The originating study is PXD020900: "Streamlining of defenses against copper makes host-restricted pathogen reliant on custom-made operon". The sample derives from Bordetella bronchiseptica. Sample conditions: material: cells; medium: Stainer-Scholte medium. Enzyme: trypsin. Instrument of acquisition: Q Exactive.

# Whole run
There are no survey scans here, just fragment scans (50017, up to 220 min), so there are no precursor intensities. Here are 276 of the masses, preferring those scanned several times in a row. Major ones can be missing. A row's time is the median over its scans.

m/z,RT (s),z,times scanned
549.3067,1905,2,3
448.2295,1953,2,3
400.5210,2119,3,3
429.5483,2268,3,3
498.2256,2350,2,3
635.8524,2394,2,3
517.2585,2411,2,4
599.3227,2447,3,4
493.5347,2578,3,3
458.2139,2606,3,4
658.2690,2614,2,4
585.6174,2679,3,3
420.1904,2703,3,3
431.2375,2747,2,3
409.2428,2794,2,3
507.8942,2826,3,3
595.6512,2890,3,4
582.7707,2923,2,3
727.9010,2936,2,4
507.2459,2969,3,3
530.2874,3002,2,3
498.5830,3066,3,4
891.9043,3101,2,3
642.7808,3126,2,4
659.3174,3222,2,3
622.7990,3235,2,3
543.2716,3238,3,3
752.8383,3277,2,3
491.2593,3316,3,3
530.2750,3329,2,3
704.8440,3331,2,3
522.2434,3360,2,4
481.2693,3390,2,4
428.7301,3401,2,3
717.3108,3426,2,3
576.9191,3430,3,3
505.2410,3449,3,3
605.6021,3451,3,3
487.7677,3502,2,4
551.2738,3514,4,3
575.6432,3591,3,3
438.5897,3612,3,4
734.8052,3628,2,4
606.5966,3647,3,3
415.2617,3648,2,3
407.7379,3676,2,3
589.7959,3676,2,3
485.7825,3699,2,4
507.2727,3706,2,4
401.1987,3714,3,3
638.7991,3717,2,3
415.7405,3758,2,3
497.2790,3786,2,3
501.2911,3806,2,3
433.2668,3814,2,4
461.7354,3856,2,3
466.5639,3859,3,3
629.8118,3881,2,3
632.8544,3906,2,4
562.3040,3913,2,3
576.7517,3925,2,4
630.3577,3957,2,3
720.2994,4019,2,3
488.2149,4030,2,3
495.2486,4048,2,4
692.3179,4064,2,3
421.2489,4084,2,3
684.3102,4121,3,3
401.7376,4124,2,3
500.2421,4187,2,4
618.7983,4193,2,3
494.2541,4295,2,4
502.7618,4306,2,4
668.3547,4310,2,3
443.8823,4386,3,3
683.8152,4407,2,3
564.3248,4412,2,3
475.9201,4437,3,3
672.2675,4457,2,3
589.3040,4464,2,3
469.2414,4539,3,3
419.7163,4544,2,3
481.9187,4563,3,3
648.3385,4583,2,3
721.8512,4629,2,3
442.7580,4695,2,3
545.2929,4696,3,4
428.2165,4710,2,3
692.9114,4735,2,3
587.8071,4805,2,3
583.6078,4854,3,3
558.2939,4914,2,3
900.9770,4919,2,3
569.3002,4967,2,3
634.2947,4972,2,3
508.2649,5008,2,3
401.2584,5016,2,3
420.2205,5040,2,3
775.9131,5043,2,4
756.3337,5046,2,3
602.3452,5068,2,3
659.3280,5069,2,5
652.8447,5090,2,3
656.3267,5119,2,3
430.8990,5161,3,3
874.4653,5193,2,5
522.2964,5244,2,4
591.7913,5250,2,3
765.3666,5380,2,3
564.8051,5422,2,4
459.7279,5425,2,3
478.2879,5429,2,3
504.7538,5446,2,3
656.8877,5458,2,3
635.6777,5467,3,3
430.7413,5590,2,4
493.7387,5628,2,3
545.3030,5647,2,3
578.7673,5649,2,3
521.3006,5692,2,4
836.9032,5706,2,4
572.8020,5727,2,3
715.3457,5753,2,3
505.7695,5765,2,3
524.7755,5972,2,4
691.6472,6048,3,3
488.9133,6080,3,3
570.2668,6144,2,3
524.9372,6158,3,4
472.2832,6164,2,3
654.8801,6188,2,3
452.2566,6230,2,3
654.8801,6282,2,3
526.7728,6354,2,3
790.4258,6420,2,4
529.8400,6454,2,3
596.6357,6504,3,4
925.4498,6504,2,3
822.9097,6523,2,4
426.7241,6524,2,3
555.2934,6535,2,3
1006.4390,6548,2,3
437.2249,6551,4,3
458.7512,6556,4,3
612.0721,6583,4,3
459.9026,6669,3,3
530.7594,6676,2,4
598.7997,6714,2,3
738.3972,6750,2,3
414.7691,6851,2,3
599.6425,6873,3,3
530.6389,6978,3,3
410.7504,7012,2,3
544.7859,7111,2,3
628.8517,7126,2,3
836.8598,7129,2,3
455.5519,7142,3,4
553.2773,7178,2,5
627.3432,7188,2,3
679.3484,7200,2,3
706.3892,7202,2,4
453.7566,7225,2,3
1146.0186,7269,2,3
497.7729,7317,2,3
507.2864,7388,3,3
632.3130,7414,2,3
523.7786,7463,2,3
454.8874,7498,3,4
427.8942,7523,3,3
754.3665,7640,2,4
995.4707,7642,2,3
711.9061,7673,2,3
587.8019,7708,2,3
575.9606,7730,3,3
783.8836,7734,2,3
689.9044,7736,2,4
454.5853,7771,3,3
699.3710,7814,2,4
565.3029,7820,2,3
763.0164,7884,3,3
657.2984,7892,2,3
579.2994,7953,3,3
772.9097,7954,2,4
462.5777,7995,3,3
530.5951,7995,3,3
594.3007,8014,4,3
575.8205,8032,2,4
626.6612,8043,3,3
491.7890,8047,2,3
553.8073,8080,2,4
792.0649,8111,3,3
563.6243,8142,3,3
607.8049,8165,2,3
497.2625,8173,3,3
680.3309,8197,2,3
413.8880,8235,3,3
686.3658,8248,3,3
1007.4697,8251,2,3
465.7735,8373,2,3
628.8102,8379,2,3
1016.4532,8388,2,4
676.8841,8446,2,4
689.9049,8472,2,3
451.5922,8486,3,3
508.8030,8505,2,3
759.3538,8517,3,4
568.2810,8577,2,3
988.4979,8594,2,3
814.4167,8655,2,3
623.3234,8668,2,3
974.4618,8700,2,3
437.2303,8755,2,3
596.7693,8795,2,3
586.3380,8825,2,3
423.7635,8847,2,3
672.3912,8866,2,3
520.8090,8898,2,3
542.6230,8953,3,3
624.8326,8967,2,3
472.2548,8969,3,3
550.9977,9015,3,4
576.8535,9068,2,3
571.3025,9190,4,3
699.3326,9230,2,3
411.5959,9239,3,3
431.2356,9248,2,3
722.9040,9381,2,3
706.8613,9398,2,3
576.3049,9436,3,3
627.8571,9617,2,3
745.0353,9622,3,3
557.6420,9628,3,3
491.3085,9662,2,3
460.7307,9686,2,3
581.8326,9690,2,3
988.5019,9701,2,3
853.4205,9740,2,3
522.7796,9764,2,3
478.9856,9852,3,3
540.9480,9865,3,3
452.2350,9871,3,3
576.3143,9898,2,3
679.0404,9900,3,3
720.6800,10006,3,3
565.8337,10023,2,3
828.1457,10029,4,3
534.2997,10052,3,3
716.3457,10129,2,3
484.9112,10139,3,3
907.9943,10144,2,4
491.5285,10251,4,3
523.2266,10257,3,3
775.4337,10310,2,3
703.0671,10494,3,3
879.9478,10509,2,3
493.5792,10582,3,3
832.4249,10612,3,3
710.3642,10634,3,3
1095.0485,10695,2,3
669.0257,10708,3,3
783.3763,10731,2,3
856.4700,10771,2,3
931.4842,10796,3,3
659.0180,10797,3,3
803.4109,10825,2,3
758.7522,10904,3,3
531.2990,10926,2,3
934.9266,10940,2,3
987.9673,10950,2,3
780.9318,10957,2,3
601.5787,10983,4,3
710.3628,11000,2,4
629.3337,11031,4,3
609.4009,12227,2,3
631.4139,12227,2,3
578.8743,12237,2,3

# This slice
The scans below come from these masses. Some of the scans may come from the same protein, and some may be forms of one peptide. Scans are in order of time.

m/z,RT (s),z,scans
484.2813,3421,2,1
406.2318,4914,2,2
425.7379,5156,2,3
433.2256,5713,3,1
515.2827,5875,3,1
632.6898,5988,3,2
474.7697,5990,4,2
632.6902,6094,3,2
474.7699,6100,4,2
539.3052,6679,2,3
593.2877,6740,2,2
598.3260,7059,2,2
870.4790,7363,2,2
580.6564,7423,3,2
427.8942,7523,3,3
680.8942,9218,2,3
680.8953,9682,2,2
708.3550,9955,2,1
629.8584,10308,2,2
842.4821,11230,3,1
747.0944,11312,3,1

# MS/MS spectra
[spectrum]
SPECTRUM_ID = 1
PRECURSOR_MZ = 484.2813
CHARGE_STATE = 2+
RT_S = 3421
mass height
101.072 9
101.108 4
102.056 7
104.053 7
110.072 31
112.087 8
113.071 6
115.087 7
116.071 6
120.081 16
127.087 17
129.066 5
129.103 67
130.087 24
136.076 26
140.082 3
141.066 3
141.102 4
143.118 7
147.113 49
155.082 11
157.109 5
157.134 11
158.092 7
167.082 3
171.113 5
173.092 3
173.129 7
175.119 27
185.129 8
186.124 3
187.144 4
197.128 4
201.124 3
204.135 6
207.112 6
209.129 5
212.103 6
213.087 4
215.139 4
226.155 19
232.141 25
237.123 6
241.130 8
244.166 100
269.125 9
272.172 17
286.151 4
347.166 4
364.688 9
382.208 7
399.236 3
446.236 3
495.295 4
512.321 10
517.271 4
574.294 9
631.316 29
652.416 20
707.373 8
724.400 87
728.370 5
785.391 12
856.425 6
Likeliest peptide: REILPDPK 99%
Peak annotations:
| m/z | ion |
|---|---|
| 147.113 | y1 |
| 244.166 | y2 |
| 286.151 | b2 |
| 399.236 | b3 |
| 512.321 | b4 |
| 724.400 | b6 |
| 129.103 | y1-H2O |
| 130.087 | y1-NH3 |
| 226.155 | y2-H2O |
| 269.125 | b2-NH3 |
| 382.208 | b3-NH3 |
| 495.295 | b4-NH3 |
| 707.373 | b6-NH3 |
| 101.108 | immonium K |
| 102.056 | immonium E |
| 112.087 | immonium R-NH3 |
Likely also present: LAGPGGAVDGR [z=2] - y1 175.119, b2 185.129, y2 232.141, y3 347.166, y4 446.236, y5 517.271, y6 574.294, y7 631.316, y8 728.370, y9 785.391, y10 856.425

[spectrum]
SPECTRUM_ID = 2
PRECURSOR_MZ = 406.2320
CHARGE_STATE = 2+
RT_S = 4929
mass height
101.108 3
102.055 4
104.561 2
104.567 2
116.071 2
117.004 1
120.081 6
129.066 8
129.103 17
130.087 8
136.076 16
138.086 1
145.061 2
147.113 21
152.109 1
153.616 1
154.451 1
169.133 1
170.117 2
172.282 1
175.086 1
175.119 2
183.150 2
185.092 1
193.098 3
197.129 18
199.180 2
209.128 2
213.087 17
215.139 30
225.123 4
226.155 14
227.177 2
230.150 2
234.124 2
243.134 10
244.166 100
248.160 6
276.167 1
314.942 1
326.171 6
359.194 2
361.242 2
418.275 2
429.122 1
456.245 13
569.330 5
Compared with scan 1, this peptide measures about 156.10 Da lighter. The peaks in common include that scan's y1 and y2. Shifted by that mass: that scan's b3 to 243.134 (b2 here).
Likeliest peptide: EILPDPK 99%
Peak annotations:
| m/z | ion |
|---|---|
| 147.113 | y1 |
| 244.166 | y2 |
| 359.194 | y3 |
| 456.245 | y4 |
| 569.330 | y5 |
| 243.134 | b2 |
| 129.103 | y1-H2O |
| 130.087 | y1-NH3 |
| 226.155 | y2-H2O |
| 225.123 | b2-H2O |
| 102.055 | a1 |
| 215.139 | a2 |
| 185.092 | int PD-CO |
| 199.180 | int IL-CO |
| 213.087 | int PD |
| 227.177 | int IL |
| 326.171 | int LPD |
| 101.108 | immonium K |

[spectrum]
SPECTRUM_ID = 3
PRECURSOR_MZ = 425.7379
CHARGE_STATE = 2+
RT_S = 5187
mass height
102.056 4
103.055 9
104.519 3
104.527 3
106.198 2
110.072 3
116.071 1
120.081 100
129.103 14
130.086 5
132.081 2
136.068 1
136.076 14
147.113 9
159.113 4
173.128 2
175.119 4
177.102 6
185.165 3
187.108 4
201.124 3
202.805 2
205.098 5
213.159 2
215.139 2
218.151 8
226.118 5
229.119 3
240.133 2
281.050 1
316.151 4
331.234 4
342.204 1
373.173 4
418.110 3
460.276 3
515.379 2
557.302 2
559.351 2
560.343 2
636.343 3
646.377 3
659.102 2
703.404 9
Likeliest peptide: FGSVELAK 99%
Peak annotations:
| m/z | ion |
|---|---|
| 147.113 | y1 |
| 218.151 | y2 |
| 331.234 | y3 |
| 460.276 | y4 |
| 559.351 | y5 |
| 646.377 | y6 |
| 703.404 | y7 |
| 205.098 | b2 |
| 129.103 | y1-H2O |
| 130.086 | y1-NH3 |
| 201.124 | y2-NH3 |
| 177.102 | a2 |
| 159.113 | int SV-CO |
| 187.108 | int SV |
| 229.119 | int VE |
| 316.151 | int SVE |
| 342.204 | int VEL |
| 373.173 | int GSVE |
| 102.056 | immonium E |
| 120.081 | immonium F |

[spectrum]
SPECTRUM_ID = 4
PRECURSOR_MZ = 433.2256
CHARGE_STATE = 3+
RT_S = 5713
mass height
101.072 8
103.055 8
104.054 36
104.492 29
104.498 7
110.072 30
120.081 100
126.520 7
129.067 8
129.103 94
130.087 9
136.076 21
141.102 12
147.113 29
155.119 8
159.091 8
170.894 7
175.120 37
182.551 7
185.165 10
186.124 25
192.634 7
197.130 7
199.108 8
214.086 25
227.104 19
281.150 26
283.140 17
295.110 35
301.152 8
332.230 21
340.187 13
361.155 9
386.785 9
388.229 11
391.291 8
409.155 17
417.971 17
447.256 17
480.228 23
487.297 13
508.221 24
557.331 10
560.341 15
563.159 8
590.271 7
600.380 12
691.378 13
Likeliest peptide: FM(ox)NVVMLDGKK 99%
Peak annotations:
| m/z | ion |
|---|---|
| 147.113 | y1 |
| 332.230 | y3 |
| 447.256 | y4 |
| 560.341 | y5 |
| 691.378 | y6 |
| 295.110 | b2 |
| 409.155 | b3 |
| 508.221 | b4 |
| 129.103 | y1-H2O |
| 130.087 | y1-NH3 |
| 590.271 | b5-NH3 |
| 480.228 | a4 |
| 301.152 | int DGK |
| 361.155 | int M(ox)NV |
| 104.054 | immonium M |
| 120.081 | immonium F |

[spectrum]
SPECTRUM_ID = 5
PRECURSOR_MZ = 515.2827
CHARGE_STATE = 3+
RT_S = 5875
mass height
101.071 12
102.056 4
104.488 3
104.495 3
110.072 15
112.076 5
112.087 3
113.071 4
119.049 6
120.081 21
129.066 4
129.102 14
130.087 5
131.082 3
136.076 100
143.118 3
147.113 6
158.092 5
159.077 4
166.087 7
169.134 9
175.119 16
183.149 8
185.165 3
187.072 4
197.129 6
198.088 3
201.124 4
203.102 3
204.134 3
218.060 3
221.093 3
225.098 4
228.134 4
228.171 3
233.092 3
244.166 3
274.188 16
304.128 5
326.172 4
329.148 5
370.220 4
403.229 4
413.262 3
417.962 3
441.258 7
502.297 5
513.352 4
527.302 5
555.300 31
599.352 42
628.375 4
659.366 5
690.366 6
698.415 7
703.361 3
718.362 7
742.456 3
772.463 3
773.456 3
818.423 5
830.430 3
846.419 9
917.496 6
Likeliest peptide: RVGGANYQVPVEVR 99%
Peak annotations:
| m/z | ion |
|---|---|
| 175.119 | y1 |
| 274.188 | y2 |
| 403.229 | y3 |
| 502.297 | y4 |
| 599.352 | y5 |
| 698.415 | y6 |
| 370.220 | b4 |
| 441.258 | b5 |
| 555.300 | b6 |
| 718.362 | b7 |
| 846.419 | b8 |
| 158.092 | y1-NH3 |
| 413.262 | a5 |
| 527.302 | a6 |
| 690.366 | a7 |
| 818.423 | a8 |
| 129.066 | int GA |
| 169.134 | int VP-CO |
| 197.129 | int VP |
| 228.134 | int QV |
| 326.172 | int PVE |
| 101.071 | immonium Q |
| 102.056 | immonium E |
| 112.087 | immonium R-NH3 |
| 136.076 | immonium Y |

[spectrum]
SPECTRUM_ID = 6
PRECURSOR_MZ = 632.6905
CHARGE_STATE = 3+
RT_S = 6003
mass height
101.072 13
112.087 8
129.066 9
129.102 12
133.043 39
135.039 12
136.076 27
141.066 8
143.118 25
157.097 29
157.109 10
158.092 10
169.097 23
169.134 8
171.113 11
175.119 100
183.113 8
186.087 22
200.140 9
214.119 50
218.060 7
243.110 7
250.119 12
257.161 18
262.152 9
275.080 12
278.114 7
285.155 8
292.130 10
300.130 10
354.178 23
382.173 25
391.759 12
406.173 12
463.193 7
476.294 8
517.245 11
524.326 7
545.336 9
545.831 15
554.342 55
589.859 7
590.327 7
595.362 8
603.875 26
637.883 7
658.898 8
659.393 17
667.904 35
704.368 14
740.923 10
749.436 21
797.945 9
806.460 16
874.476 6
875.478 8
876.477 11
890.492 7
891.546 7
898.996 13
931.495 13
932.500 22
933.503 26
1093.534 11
Likeliest peptide: VGGANYQVPVEVRPVRR 99%
Peak annotations:
| m/z | ion |
|---|---|
| 175.119 | y1 |
| 391.759 | y6++ |
| 554.342 | y9++ |
| 603.875 | y10++ |
| 667.904 | y11++ |
| 749.436 | y12++ |
| 806.460 | y13++ |
| 898.996 | y16++ |
| 157.097 | b2 |
| 214.119 | b3 |
| 285.155 | b4 |
| 157.109 | y1-H2O |
| 158.092 | y1-NH3 |
| 545.336 | y9-H2O++ |
| 545.831 | y9-NH3++ |
| 595.362 | y10-NH3++ |
| 658.898 | y11-H2O++ |
| 659.393 | y11-NH3++ |
| 740.923 | y12-NH3++ |
| 797.945 | y13-NH3++ |
| 890.492 | y16-NH3++ |
| 382.173 | b5-NH3 |
| 129.102 | a2 |
| 257.161 | a4 |
| 129.066 | int GA |
| 186.087 | int AN |
| 243.110 | int GAN |
| 250.119 | int NY-CO |
| 278.114 | int NY |
| 292.130 | int YQ |
| 300.130 | int GGAN |
| 406.173 | int NYQ |
| 101.072 | immonium Q |
| 112.087 | immonium R-NH3 |
| 136.076 | immonium Y |
Likely also present: GLC(cam)GGLNTNISR [z=2] - b2 171.113, y2 262.152, y5 590.327, y6 704.368, y8 874.476, y9 931.495

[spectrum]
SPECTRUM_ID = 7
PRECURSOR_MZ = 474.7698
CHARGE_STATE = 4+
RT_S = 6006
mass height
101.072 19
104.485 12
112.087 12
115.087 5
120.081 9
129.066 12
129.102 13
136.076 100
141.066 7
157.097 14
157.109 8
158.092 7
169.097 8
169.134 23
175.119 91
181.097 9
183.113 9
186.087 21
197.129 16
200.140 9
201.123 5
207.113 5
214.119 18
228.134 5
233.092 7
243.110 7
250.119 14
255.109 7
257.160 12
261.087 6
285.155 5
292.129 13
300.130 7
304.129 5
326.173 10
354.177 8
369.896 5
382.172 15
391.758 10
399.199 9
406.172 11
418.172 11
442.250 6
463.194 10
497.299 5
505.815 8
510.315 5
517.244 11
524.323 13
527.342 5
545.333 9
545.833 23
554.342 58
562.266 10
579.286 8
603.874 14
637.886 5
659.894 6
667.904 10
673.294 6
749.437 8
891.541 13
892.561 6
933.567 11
Same neutral mass as scan 6, at another charge and at about the same time. Shared peaks include scan 6's b3, b4, y1, y6++, y9++, y10++, y11++ and y12++.
Likeliest peptide: VGGANYQVPVEVRPVRR 99%
Peak annotations:
| m/z | ion |
|---|---|
| 175.119 | y1 |
| 527.342 | y4 |
| 391.758 | y6++ |
| 505.815 | y8++ |
| 554.342 | y9++ |
| 369.896 | y9+++ |
| 603.874 | y10++ |
| 667.904 | y11++ |
| 749.437 | y12++ |
| 157.097 | b2 |
| 214.119 | b3 |
| 285.155 | b4 |
| 399.199 | b5 |
| 562.266 | b6 |
| 157.109 | y1-H2O |
| 158.092 | y1-NH3 |
| 510.315 | y4-NH3 |
| 497.299 | y8-NH3++ |
| 545.333 | y9-H2O++ |
| 545.833 | y9-NH3++ |
| 382.172 | b5-NH3 |
| 673.294 | b7-NH3 |
| 129.102 | a2 |
| 257.160 | a4 |
| 129.066 | int GA |
| 169.134 | int VP-CO |
| 186.087 | int AN |
| 197.129 | int VP |
| 200.140 | int QV-CO |
| 228.134 | int QV |
| 243.110 | int GAN |
| 292.129 | int YQ |
| 300.130 | int GGAN |
| 326.173 | int PVE |
| 406.172 | int NYQ |
| 101.072 | immonium Q |
| 112.087 | immonium R-NH3 |
| 136.076 | immonium Y |

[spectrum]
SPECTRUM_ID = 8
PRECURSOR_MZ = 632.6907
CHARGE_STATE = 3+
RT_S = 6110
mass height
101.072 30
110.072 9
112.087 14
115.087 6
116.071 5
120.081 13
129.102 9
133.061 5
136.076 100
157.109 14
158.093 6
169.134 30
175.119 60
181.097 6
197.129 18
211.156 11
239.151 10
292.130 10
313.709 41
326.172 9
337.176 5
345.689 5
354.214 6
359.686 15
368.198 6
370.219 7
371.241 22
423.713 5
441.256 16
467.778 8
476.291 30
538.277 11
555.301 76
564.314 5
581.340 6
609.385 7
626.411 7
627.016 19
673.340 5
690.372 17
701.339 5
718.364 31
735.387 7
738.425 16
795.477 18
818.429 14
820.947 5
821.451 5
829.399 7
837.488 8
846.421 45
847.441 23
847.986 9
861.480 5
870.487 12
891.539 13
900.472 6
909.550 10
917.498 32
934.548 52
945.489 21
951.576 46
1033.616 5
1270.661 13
Against scan 5, the neutral mass is about 352.22 Da heavier. Recurring here: that scan's b4, b5, b6, b7, b8 and y1. Moved by the same mass: scan 5's y2 to 626.411 (y5 here), y5 to 951.576 (y8 here).
Likeliest peptide: RVGGANYQVPVEVRPVR 99%
Peak annotations:
| m/z | ion |
|---|---|
| 175.119 | y1 |
| 371.241 | y3 |
| 626.411 | y5 |
| 313.709 | y5++ |
| 951.576 | y8 |
| 476.291 | y8++ |
| 820.947 | y15++ |
| 870.487 | y16++ |
| 370.219 | b4 |
| 441.256 | b5 |
| 555.301 | b6 |
| 718.364 | b7 |
| 359.686 | b7++ |
| 846.421 | b8 |
| 423.713 | b8++ |
| 945.489 | b9 |
| 1270.661 | b12 |
| 861.480 | b16++ |
| 157.109 | y1-H2O |
| 158.093 | y1-NH3 |
| 354.214 | y3-NH3 |
| 609.385 | y5-NH3 |
| 738.425 | y6-NH3 |
| 837.488 | y7-NH3 |
| 934.548 | y8-NH3 |
| 467.778 | y8-NH3++ |
| 1033.616 | y9-NH3 |
| 581.340 | y10-NH3++ |
| 239.151 | b2-NH3 |
| 120.081 | b2-NH3++ |
| 538.277 | b6-NH3 |
| 701.339 | b7-NH3 |
| 829.399 | b8-NH3 |
| 690.372 | a7 |
| 818.429 | a8 |
| 917.498 | a9 |
| 627.016 | parent-NH3+++ |
| 169.134 | int VP-CO |
| 197.129 | int VP |
| 292.130 | int YQ |
| 326.172 | int PVE |
| 101.072 | immonium Q |
| 112.087 | immonium R-NH3 |
| 136.076 | immonium Y |
| 821.451 | y15++ M+1 |

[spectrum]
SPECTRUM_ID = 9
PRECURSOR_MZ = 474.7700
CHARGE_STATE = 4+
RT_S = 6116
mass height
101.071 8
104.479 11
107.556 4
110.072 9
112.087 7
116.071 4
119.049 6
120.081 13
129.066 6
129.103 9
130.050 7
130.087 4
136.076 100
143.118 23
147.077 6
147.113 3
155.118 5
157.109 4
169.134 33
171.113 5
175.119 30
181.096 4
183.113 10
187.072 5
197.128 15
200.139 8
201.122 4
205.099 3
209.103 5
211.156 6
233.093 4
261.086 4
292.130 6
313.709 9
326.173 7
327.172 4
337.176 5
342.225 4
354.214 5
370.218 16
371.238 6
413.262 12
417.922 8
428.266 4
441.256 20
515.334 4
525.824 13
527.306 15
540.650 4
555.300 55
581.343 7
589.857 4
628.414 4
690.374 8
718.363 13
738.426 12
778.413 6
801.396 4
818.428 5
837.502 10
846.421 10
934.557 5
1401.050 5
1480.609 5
Same neutral mass as scan 8, at another charge and at about the same time. Shared peaks include that scan's b4, b5, b6, b7, b8, y1, y3 and y5++.
Likeliest peptide: RVGGANYQVPVEVRPVR 99%
Peak annotations:
| m/z | ion |
|---|---|
| 175.119 | y1 |
| 371.238 | y3 |
| 313.709 | y5++ |
| 525.824 | y9++ |
| 589.857 | y10++ |
| 370.218 | b4 |
| 441.256 | b5 |
| 555.300 | b6 |
| 718.363 | b7 |
| 846.421 | b8 |
| 157.109 | y1-H2O |
| 354.214 | y3-NH3 |
| 738.426 | y6-NH3 |
| 837.502 | y7-NH3 |
| 934.557 | y8-NH3 |
| 581.343 | y10-NH3++ |
| 120.081 | b2-NH3++ |
| 342.225 | a4 |
| 413.262 | a5 |
| 527.306 | a6 |
| 818.428 | a8 |
| 129.066 | int GA |
| 169.134 | int VP-CO |
| 197.128 | int VP |
| 292.130 | int YQ |
| 326.173 | int PVE |
| 101.071 | immonium Q |
| 112.087 | immonium R-NH3 |
| 136.076 | immonium Y |

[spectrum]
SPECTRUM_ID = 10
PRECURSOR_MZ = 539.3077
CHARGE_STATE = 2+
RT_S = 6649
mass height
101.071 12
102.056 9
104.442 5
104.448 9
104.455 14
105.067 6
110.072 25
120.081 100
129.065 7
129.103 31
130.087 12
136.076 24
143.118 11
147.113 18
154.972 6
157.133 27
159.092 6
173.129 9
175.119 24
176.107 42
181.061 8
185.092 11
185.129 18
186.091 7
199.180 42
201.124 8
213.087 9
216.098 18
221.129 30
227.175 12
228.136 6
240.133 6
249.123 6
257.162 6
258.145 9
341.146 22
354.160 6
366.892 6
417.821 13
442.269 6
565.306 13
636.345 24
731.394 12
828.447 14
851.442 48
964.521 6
Likeliest peptide: LLSQAATAFR 99%
Peak annotations:
| m/z | ion |
|---|---|
| 175.119 | y1 |
| 565.306 | y5 |
| 636.345 | y6 |
| 851.442 | y8 |
| 964.521 | y9 |
| 227.175 | b2 |
| 442.269 | b4 |
| 199.180 | a2 |
| 101.071 | immonium Q |
| 120.081 | immonium F |

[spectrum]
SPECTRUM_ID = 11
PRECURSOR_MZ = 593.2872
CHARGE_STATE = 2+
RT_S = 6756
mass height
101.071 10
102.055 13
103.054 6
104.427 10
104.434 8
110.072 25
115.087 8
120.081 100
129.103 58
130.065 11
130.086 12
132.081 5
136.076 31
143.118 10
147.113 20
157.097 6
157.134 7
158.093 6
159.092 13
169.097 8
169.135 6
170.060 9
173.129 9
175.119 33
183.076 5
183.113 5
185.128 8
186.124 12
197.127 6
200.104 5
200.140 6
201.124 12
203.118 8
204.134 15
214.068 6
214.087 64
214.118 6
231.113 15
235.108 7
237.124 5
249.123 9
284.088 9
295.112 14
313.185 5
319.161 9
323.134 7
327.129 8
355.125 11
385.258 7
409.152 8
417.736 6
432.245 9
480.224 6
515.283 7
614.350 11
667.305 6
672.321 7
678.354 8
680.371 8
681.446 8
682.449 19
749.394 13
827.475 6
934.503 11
Relative to scan 4, the neutral mass is about 112.10 Da lighter. Shared peaks include scan 4's b2, b3 and y1.
Likeliest peptide: FM(ox)NVVM(ox)LDGK 99%
Peak annotations:
| m/z | ion |
|---|---|
| 147.113 | y1 |
| 204.134 | y2 |
| 319.161 | y3 |
| 432.245 | y4 |
| 678.354 | y6 |
| 295.112 | b2 |
| 409.152 | b3 |
| 129.103 | y1-H2O |
| 130.086 | y1-NH3 |
| 186.124 | y2-H2O |
| 515.283 | y5-CH4SO |
| 614.350 | y6-CH4SO |
| 231.113 | b2-CH4SO |
| 313.185 | int NVV |
| 120.081 | immonium F |

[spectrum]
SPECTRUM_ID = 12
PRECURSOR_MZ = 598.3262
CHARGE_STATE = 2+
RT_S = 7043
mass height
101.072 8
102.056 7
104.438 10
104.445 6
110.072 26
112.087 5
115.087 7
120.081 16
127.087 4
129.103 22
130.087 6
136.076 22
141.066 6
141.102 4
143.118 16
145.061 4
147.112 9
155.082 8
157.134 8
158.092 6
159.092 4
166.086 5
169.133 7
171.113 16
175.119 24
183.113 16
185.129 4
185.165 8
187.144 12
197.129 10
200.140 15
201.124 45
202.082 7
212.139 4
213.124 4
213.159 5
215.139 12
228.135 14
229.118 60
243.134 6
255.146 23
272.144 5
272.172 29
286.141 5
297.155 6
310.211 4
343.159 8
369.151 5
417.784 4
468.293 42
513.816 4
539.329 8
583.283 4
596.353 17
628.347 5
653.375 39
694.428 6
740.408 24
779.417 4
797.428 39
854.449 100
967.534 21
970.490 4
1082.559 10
Likeliest peptide: LDLGGSGGAPVPR 99%
Peak annotations:
| m/z | ion |
|---|---|
| 175.119 | y1 |
| 272.172 | y2 |
| 468.293 | y4 |
| 539.329 | y5 |
| 596.353 | y6 |
| 653.375 | y7 |
| 740.408 | y8 |
| 797.428 | y9 |
| 854.449 | y10 |
| 967.534 | y11 |
| 1082.559 | y12 |
| 229.118 | b2 |
| 158.092 | y1-NH3 |
| 255.146 | y2-NH3 |
| 779.417 | y9-H2O |
| 201.124 | a2 |
| 143.118 | int LG-CO |
| 145.061 | int GS |
| 169.133 | int PV-CO |
| 171.113 | int LG |
| 197.129 | int PV |
| 202.082 | int GGS |
| 228.135 | int LGG |
| 286.141 | int DLG |
| 343.159 | int DLGG |
| 112.087 | immonium R-NH3 |

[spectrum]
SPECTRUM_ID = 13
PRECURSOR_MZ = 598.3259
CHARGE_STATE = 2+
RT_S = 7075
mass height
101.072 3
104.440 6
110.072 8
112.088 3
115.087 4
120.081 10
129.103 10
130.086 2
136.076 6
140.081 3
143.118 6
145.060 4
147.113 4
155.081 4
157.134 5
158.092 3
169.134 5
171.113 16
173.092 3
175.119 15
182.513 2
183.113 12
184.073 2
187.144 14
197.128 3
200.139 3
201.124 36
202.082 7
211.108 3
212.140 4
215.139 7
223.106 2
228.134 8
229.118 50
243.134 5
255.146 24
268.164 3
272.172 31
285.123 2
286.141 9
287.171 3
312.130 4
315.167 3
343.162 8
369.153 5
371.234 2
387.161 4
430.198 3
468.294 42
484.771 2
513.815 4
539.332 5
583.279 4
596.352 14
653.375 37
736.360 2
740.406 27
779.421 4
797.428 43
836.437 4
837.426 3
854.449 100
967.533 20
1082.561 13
Same precursor as scan 12. Recurring here: scan 12's y5, y6, y7, y8, y9, y10, y11 and y12.
Likeliest peptide: LDLGGSGGAPVPR 99%
Peak annotations:
| m/z | ion |
|---|---|
| 175.119 | y1 |
| 272.172 | y2 |
| 468.294 | y4 |
| 539.332 | y5 |
| 596.352 | y6 |
| 653.375 | y7 |
| 740.406 | y8 |
| 797.428 | y9 |
| 854.449 | y10 |
| 967.533 | y11 |
| 1082.561 | y12 |
| 229.118 | b2 |
| 158.092 | y1-NH3 |
| 255.146 | y2-NH3 |
| 779.421 | y9-H2O |
| 836.437 | y10-H2O |
| 837.426 | y10-NH3 |
| 211.108 | b2-H2O |
| 201.124 | a2 |
| 143.118 | int LG-CO |
| 145.060 | int GS |
| 169.134 | int PV-CO |
| 171.113 | int LG |
| 184.073 | int GGS-H2O |
| 197.128 | int PV |
| 202.082 | int GGS |
| 228.134 | int LGG |
| 268.164 | int APV |
| 286.141 | int DLG |
| 315.167 | int LGGS |
| 343.162 | int DLGG |
| 112.088 | immonium R-NH3 |

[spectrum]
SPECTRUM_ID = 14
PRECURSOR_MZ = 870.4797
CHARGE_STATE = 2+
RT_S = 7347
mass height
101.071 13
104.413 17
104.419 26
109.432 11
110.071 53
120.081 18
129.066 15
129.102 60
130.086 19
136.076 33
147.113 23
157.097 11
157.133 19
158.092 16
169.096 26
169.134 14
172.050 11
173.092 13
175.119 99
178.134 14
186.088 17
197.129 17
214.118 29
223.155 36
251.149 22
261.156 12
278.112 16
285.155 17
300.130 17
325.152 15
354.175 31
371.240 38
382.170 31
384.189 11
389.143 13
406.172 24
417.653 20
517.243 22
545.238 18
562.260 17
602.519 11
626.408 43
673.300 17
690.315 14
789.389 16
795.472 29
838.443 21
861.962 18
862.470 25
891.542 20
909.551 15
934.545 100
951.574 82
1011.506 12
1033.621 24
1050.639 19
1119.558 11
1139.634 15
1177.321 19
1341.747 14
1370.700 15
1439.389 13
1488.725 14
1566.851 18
Against scan 6, the neutral mass is about 156.10 Da lighter. Shared peaks include scan 6's b2, b3, b4 and y1.
Likeliest peptide: VGGANYQVPVEVRPVR 99%
Peak annotations:
| m/z | ion |
|---|---|
| 175.119 | y1 |
| 371.240 | y3 |
| 626.408 | y5 |
| 951.574 | y8 |
| 1050.639 | y9 |
| 157.097 | b2 |
| 214.118 | b3 |
| 285.155 | b4 |
| 562.260 | b6 |
| 690.315 | b7 |
| 789.389 | b8 |
| 158.092 | y1-NH3 |
| 934.545 | y8-NH3 |
| 1033.621 | y9-NH3 |
| 382.170 | b5-NH3 |
| 545.238 | b6-NH3 |
| 129.102 | a2 |
| 861.962 | parent-NH3++ |
| 129.066 | int GA |
| 169.134 | int VP-CO |
| 186.088 | int AN |
| 197.129 | int VP |
| 278.112 | int NY |
| 300.130 | int GGAN |
| 406.172 | int NYQ |
| 101.071 | immonium Q |
| 136.076 | immonium Y |
| 862.470 | parent-NH3++ M+1 |

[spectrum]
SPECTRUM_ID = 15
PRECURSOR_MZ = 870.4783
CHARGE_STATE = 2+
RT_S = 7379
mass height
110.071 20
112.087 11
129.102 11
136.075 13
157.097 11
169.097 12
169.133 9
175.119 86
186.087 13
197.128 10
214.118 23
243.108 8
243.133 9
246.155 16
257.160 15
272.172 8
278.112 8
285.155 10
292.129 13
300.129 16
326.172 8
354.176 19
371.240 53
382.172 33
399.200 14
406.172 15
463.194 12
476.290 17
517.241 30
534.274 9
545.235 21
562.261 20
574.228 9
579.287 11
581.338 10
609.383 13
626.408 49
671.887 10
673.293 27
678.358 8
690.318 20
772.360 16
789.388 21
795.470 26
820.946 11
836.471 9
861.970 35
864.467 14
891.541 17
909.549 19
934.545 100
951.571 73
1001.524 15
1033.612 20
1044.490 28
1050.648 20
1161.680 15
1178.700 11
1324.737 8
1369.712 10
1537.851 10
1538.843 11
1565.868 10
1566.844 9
The same precursor as scan 14. Recurring here: that scan's b6, b7, b8, y1, y3, y5, y8 and y9.
Likeliest peptide: VGGANYQVPVEVRPVR 99%
Peak annotations:
| m/z | ion |
|---|---|
| 175.119 | y1 |
| 371.240 | y3 |
| 626.408 | y5 |
| 951.571 | y8 |
| 476.290 | y8++ |
| 1050.648 | y9 |
| 1178.700 | y10 |
| 820.946 | y15++ |
| 157.097 | b2 |
| 214.118 | b3 |
| 285.155 | b4 |
| 399.200 | b5 |
| 562.261 | b6 |
| 690.318 | b7 |
| 789.388 | b8 |
| 1369.712 | b13 |
| 257.160 | y2-NH3 |
| 609.383 | y5-NH3 |
| 934.545 | y8-NH3 |
| 1033.612 | y9-NH3 |
| 1161.680 | y10-NH3 |
| 581.338 | y10-NH3++ |
| 1324.737 | y11-NH3 |
| 1566.844 | y14-NH3 |
| 382.172 | b5-NH3 |
| 545.235 | b6-NH3 |
| 673.293 | b7-NH3 |
| 772.360 | b8-NH3 |
| 129.102 | a2 |
| 861.970 | parent-NH3++ |
| 169.133 | int VP-CO |
| 186.087 | int AN |
| 197.128 | int VP |
| 243.108 | int GAN |
| 278.112 | int NY |
| 292.129 | int YQ |
| 300.129 | int GGAN |
| 326.172 | int PVE |
| 406.172 | int NYQ |
| 112.087 | immonium R-NH3 |
| 136.075 | immonium Y |

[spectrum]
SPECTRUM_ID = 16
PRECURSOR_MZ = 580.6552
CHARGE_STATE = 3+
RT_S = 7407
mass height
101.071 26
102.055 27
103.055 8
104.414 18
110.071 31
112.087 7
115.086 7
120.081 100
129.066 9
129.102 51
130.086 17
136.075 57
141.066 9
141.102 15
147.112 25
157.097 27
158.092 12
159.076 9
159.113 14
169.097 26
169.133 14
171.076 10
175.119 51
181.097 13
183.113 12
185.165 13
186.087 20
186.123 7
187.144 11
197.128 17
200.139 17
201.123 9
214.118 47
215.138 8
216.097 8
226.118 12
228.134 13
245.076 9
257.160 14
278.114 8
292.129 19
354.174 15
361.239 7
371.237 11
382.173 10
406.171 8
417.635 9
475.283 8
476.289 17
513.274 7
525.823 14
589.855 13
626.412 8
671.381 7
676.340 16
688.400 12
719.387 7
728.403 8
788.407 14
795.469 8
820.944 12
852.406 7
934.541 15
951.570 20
Same neutral mass as scan 14, in a different charge state. Recurring here: scan 14's b2, b3, y1, y3, y5 and y8.
Likeliest peptide: VGGANYQVPVEVRPVR 99%
Peak annotations:
| m/z | ion |
|---|---|
| 175.119 | y1 |
| 371.237 | y3 |
| 186.123 | y3++ |
| 626.412 | y5 |
| 951.570 | y8 |
| 476.289 | y8++ |
| 525.823 | y9++ |
| 589.855 | y10++ |
| 671.381 | y11++ |
| 728.403 | y12++ |
| 820.944 | y15++ |
| 157.097 | b2 |
| 214.118 | b3 |
| 158.092 | y1-NH3 |
| 257.160 | y2-NH3 |
| 934.541 | y8-NH3 |
| 382.173 | b5-NH3 |
| 129.102 | a2 |
| 186.087 | int GGA |
| 406.171 | int NYQ |
| 101.071 | immonium Q |
| 102.055 | immonium E |
| 112.087 | immonium R-NH3 |
| 136.075 | immonium Y |

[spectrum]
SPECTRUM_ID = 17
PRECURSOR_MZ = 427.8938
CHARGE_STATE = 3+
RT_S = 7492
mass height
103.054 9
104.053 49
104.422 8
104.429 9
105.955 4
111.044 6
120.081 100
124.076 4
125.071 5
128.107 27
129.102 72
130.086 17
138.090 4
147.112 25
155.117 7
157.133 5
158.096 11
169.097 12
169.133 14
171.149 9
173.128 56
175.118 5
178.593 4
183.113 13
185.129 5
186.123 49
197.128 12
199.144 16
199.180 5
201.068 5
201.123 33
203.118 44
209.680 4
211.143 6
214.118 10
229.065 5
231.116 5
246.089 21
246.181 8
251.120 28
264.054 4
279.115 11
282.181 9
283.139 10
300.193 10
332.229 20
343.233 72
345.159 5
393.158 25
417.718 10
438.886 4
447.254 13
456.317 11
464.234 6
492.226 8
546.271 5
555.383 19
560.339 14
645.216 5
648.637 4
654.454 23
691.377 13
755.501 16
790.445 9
Relative to scan 4, this peptide measures about 16.00 Da lighter. The peaks in common include that scan's y1, y3, y4, y5 and y6. Moved by the same mass: scan 4's b2 to 279.115, b3 to 393.158, b4 to 492.226.
Likeliest peptide: FMNVVMLDGKK 99%
Peak annotations:
| m/z | ion |
|---|---|
| 147.112 | y1 |
| 332.229 | y3 |
| 447.254 | y4 |
| 560.339 | y5 |
| 691.377 | y6 |
| 790.445 | y7 |
| 279.115 | b2 |
| 393.158 | b3 |
| 492.226 | b4 |
| 129.102 | y1-H2O |
| 130.086 | y1-NH3 |
| 251.120 | a2 |
| 464.234 | a4 |
| 345.159 | int MNV |
| 104.053 | immonium M |
| 120.081 | immonium F |
Likely also present: VTVVLPVK [z=2] - b2 201.123, y2 246.181, b3 300.193, y3 343.233, y4 456.317, y5 555.383, y6 654.454, y7 755.501

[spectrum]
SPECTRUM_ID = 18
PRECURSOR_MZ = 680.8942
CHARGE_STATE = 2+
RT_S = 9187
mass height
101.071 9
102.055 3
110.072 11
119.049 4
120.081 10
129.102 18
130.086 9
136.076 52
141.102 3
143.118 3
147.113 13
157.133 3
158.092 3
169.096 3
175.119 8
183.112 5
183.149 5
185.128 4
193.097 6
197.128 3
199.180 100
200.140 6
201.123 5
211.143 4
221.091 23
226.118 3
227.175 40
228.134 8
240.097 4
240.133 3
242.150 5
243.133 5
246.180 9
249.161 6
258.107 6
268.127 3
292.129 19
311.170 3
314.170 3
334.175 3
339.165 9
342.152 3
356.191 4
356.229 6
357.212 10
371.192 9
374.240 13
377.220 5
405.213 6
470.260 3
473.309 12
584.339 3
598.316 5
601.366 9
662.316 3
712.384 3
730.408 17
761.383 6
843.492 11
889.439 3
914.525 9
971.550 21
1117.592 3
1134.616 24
Likeliest peptide: IIYGALEQVQVK 99%
Peak annotations:
| m/z | ion |
|---|---|
| 147.113 | y1 |
| 246.180 | y2 |
| 374.240 | y3 |
| 473.309 | y4 |
| 601.366 | y5 |
| 730.408 | y6 |
| 843.492 | y7 |
| 914.525 | y8 |
| 971.550 | y9 |
| 1134.616 | y10 |
| 227.175 | b2 |
| 129.102 | y1-H2O |
| 130.086 | y1-NH3 |
| 356.229 | y3-H2O |
| 357.212 | y3-NH3 |
| 584.339 | y5-NH3 |
| 1117.592 | y10-NH3 |
| 199.180 | a2 |
| 157.133 | int AL-CO |
| 185.128 | int AL |
| 193.097 | int YG-CO |
| 200.140 | int QV-CO |
| 221.091 | int YG |
| 228.134 | int QV |
| 240.097 | int EQ-H2O |
| 242.150 | int GAL |
| 243.133 | int LE |
| 258.107 | int EQ |
| 292.129 | int YGA |
| 314.170 | int ALE |
| 334.175 | int IYG |
| 356.191 | int QVQ |
| 371.192 | int LEQ |
| 405.213 | int IYGA |
| 470.260 | int LEQV |
| 101.071 | immonium Q |
| 102.055 | immonium E |
| 136.076 | immonium Y |

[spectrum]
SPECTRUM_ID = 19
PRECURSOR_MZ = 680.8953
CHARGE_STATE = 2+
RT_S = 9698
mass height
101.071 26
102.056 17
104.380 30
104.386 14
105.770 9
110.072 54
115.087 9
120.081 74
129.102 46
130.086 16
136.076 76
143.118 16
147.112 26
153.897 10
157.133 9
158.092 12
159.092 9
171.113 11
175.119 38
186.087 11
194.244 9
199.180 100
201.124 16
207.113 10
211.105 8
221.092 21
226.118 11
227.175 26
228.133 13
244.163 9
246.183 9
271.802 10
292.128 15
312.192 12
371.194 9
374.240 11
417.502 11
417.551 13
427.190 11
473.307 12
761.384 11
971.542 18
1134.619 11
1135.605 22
Same precursor as scan 18, but 9 min later. Recurring here: scan 18's b2, y1, y2, y3, y4, y9 and y10.
Likeliest peptide: IIYGALEQVQVK 99%
Peak annotations:
| m/z | ion |
|---|---|
| 147.112 | y1 |
| 246.183 | y2 |
| 374.240 | y3 |
| 473.307 | y4 |
| 971.542 | y9 |
| 1134.619 | y10 |
| 227.175 | b2 |
| 129.102 | y1-H2O |
| 130.086 | y1-NH3 |
| 199.180 | a2 |
| 292.128 | int YGA |
| 371.194 | int LEQ |
| 101.071 | immonium Q |
| 102.056 | immonium E |
| 136.076 | immonium Y |

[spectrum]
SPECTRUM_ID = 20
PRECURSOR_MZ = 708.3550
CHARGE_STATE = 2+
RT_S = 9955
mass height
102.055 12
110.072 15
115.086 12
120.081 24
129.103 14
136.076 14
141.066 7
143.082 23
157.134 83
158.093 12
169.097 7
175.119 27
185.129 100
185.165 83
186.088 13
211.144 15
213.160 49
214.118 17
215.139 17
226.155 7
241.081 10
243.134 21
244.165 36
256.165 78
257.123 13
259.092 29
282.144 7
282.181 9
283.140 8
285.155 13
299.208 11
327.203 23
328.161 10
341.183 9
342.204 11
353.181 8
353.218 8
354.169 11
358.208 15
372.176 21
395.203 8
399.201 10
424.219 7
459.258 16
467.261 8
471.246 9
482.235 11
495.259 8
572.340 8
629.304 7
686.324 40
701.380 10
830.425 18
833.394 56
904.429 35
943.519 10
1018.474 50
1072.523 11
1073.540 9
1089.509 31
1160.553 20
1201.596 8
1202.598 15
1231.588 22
Likeliest peptide: ALAAANAFGFSGYR 99%
Peak annotations:
| m/z | ion |
|---|---|
| 175.119 | y1 |
| 395.203 | y3 |
| 482.235 | y4 |
| 629.304 | y5 |
| 686.324 | y6 |
| 833.394 | y7 |
| 904.429 | y8 |
| 1018.474 | y9 |
| 1089.509 | y10 |
| 1160.553 | y11 |
| 1231.588 | y12 |
| 185.129 | b2 |
| 256.165 | b3 |
| 327.203 | b4 |
| 158.093 | y1-NH3 |
| 495.259 | b6-NH3 |
| 157.134 | a2 |
| 299.208 | a4 |
| 115.086 | int AA-CO |
| 143.082 | int AA |
| 186.088 | int AN |
| 214.118 | int AAA |
| 257.123 | int AAN |
| 328.161 | int AAAN |
| 120.081 | immonium F |
| 136.076 | immonium Y |

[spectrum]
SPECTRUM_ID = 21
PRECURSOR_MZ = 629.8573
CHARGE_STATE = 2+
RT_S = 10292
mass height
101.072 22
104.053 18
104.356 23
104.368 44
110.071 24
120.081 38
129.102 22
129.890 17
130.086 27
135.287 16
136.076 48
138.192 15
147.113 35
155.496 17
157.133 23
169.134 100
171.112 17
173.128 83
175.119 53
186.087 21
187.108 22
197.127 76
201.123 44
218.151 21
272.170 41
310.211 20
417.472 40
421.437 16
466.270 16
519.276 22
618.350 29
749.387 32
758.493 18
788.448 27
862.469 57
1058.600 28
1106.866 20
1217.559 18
Likeliest peptide: SLPVLMVTAEAK 99%
Peak annotations:
| m/z | ion |
|---|---|
| 147.113 | y1 |
| 218.151 | y2 |
| 519.276 | y5 |
| 618.350 | y6 |
| 749.387 | y7 |
| 862.469 | y8 |
| 1058.600 | y10 |
| 201.123 | b2 |
| 129.102 | y1-H2O |
| 130.086 | y1-NH3 |
| 173.128 | a2 |
| 310.211 | int LPV |
| 104.053 | immonium M |

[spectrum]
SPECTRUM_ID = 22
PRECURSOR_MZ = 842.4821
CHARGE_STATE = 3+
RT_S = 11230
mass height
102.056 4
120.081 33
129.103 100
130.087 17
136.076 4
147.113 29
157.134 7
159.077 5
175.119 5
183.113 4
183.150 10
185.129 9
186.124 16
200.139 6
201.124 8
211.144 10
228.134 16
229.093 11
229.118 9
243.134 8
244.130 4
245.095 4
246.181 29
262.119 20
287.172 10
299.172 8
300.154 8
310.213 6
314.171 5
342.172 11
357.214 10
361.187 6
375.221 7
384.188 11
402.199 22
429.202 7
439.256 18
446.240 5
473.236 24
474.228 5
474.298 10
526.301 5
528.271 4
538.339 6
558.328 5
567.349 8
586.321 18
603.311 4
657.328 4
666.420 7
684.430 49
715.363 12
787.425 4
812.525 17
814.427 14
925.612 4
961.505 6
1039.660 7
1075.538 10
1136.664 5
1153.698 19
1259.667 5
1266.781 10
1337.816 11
Likeliest peptide: TGKDAIEVFNLAINNIKPIVEVK 99%
Peak annotations:
| m/z | ion |
|---|---|
| 147.113 | y1 |
| 246.181 | y2 |
| 375.221 | y3 |
| 474.298 | y4 |
| 684.430 | y6 |
| 812.525 | y7 |
| 925.612 | y8 |
| 1039.660 | y9 |
| 1153.698 | y10 |
| 1266.781 | y11 |
| 1337.816 | y12 |
| 159.077 | b2 |
| 287.172 | b3 |
| 402.199 | b4 |
| 473.236 | b5 |
| 586.321 | b6 |
| 715.363 | b7 |
| 814.427 | b8 |
| 961.505 | b9 |
| 1075.538 | b10 |
| 1259.667 | b12 |
| 129.103 | y1-H2O |
| 130.087 | y1-NH3 |
| 357.214 | y3-H2O |
| 666.420 | y6-H2O |
| 1136.664 | y10-NH3 |
| 384.188 | b4-H2O |
| 558.328 | a6 |
| 157.134 | int AI-CO |
| 183.150 | int PI-CO |
| 185.129 | int AI |
| 186.124 | int GK |
| 200.139 | int NL-CO |
| 201.124 | int EV-CO |
| 211.144 | int PI |
| 228.134 | int NL |
| 229.093 | int NN |
| 229.118 | int EV |
| 243.134 | int IE |
| 244.130 | int KD |
| 262.119 | int FN |
| 299.172 | int NLA |
| 300.154 | int DAI |
| 310.213 | int PIV |
| 314.171 | int AIE |
| 361.187 | int VFN |
| 429.202 | int DAIE |
| 439.256 | int PIVE |
| 446.240 | int FNLA |
| 102.056 | immonium E |
| 120.081 | immonium F |

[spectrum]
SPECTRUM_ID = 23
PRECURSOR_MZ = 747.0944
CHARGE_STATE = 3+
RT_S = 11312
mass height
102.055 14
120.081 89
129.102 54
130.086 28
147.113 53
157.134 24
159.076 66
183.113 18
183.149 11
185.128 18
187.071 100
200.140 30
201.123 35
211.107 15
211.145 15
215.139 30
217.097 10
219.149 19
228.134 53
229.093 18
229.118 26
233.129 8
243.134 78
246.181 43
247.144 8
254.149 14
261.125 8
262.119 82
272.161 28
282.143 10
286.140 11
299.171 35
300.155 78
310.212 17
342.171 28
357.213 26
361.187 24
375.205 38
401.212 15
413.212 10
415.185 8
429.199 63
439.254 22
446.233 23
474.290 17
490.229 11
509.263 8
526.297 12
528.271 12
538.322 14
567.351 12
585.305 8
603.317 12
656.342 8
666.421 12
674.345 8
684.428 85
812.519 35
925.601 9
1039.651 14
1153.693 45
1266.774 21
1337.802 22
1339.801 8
Against scan 22, the neutral mass is about 286.16 Da lighter. The peaks in common include that scan's y4, y6, y7, y8, y9, y10, y11 and y12. Moved by the same mass: scan 22's b5 to 187.071 (b2 here), b6 to 300.155 (b3 here), b7 to 429.199 (b4 here), b8 to 528.271 (b5 here).
Likeliest peptide: DAIEVFNLAINNIKPIVEVK 99%
Peak annotations:
| m/z | ion |
|---|---|
| 147.113 | y1 |
| 246.181 | y2 |
| 474.290 | y4 |
| 684.428 | y6 |
| 812.519 | y7 |
| 925.601 | y8 |
| 1039.651 | y9 |
| 1153.693 | y10 |
| 1266.774 | y11 |
| 1337.802 | y12 |
| 187.071 | b2 |
| 300.155 | b3 |
| 429.199 | b4 |
| 528.271 | b5 |
| 129.102 | y1-H2O |
| 130.086 | y1-NH3 |
| 357.213 | y3-H2O |
| 666.421 | y6-H2O |
| 282.143 | b3-H2O |
| 159.076 | a2 |
| 272.161 | a3 |
| 157.134 | int AI-CO |
| 183.149 | int PI-CO |
| 185.128 | int AI |
| 200.140 | int NL-CO |
| 201.123 | int EV-CO |
| 211.107 | int EV-H2O |
| 211.145 | int PI |
| 215.139 | int IE-CO |
| 219.149 | int VF-CO |
| 228.134 | int NL |
| 229.093 | int NN |
| 229.118 | int EV |
| 243.134 | int IE |
| 247.144 | int VF |
| 262.119 | int FN |
| 299.171 | int NLA |
| 310.212 | int PIV |
| 361.187 | int VFN |
| 375.205 | int FNL |
| 413.212 | int AINN |
| 439.254 | int PIVE |
| 490.229 | int EVFN |
| 538.322 | int PIVEV |
| 102.055 | immonium E |
| 120.081 | immonium F |

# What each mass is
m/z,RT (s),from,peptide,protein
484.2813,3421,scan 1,REILPDPK,rpsG
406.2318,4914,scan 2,EILPDPK,rpsG
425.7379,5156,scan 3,FGSVELAK,rpsG
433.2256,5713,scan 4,FM(ox)NVVMLDGKK,rpsG
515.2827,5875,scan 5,RVGGANYQVPVEVR,rpsG
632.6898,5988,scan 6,VGGANYQVPVEVRPVRR,rpsG
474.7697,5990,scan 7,VGGANYQVPVEVRPVRR,rpsG
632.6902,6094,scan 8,RVGGANYQVPVEVRPVR,rpsG
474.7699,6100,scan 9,RVGGANYQVPVEVRPVR,rpsG
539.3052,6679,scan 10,LLSQAATAFR,PF04402 family protein (A0ABR4RIP7)
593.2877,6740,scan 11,FM(ox)NVVM(ox)LDGK,rpsG
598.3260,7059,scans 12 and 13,LDLGGSGGAPVPR,PF04402 family protein (A0ABR4RIP7)
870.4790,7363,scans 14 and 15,VGGANYQVPVEVRPVR,rpsG
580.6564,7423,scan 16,VGGANYQVPVEVRPVR,rpsG
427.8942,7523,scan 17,FMNVVMLDGKK,rpsG
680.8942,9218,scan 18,IIYGALEQVQVK,rpsG
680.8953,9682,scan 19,IIYGALEQVQVK,rpsG
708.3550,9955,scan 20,ALAAANAFGFSGYR,PF04402 family protein (A0ABR4RIP7)
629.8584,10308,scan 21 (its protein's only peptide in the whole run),SLPVLMVTAEAK,cheY (rests on one peptide)
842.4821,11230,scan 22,TGKDAIEVFNLAINNIKPIVEVK,rpsG
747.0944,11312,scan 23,DAIEVFNLAINNIKPIVEVK,rpsG

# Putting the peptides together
- Scans 1, 2, 3, 4, 5, 6, 7, 8, 9, 11, 14, 15, 16, 17, 18, 19, 22 and 23: 12 peptides of Small ribosomal subunit protein uS7 (rpsG, Q7WRC8). These scans cover residues 10-36, 42-76 and 79-96 of its 156 residues.
- Scans 10, 12, 13 and 20: 3 peptides of PF04402 family protein (L490_4037, A0ABR4RIP7). These scans cover residues 174-183, 186-199 and 203-215 of its 256 residues.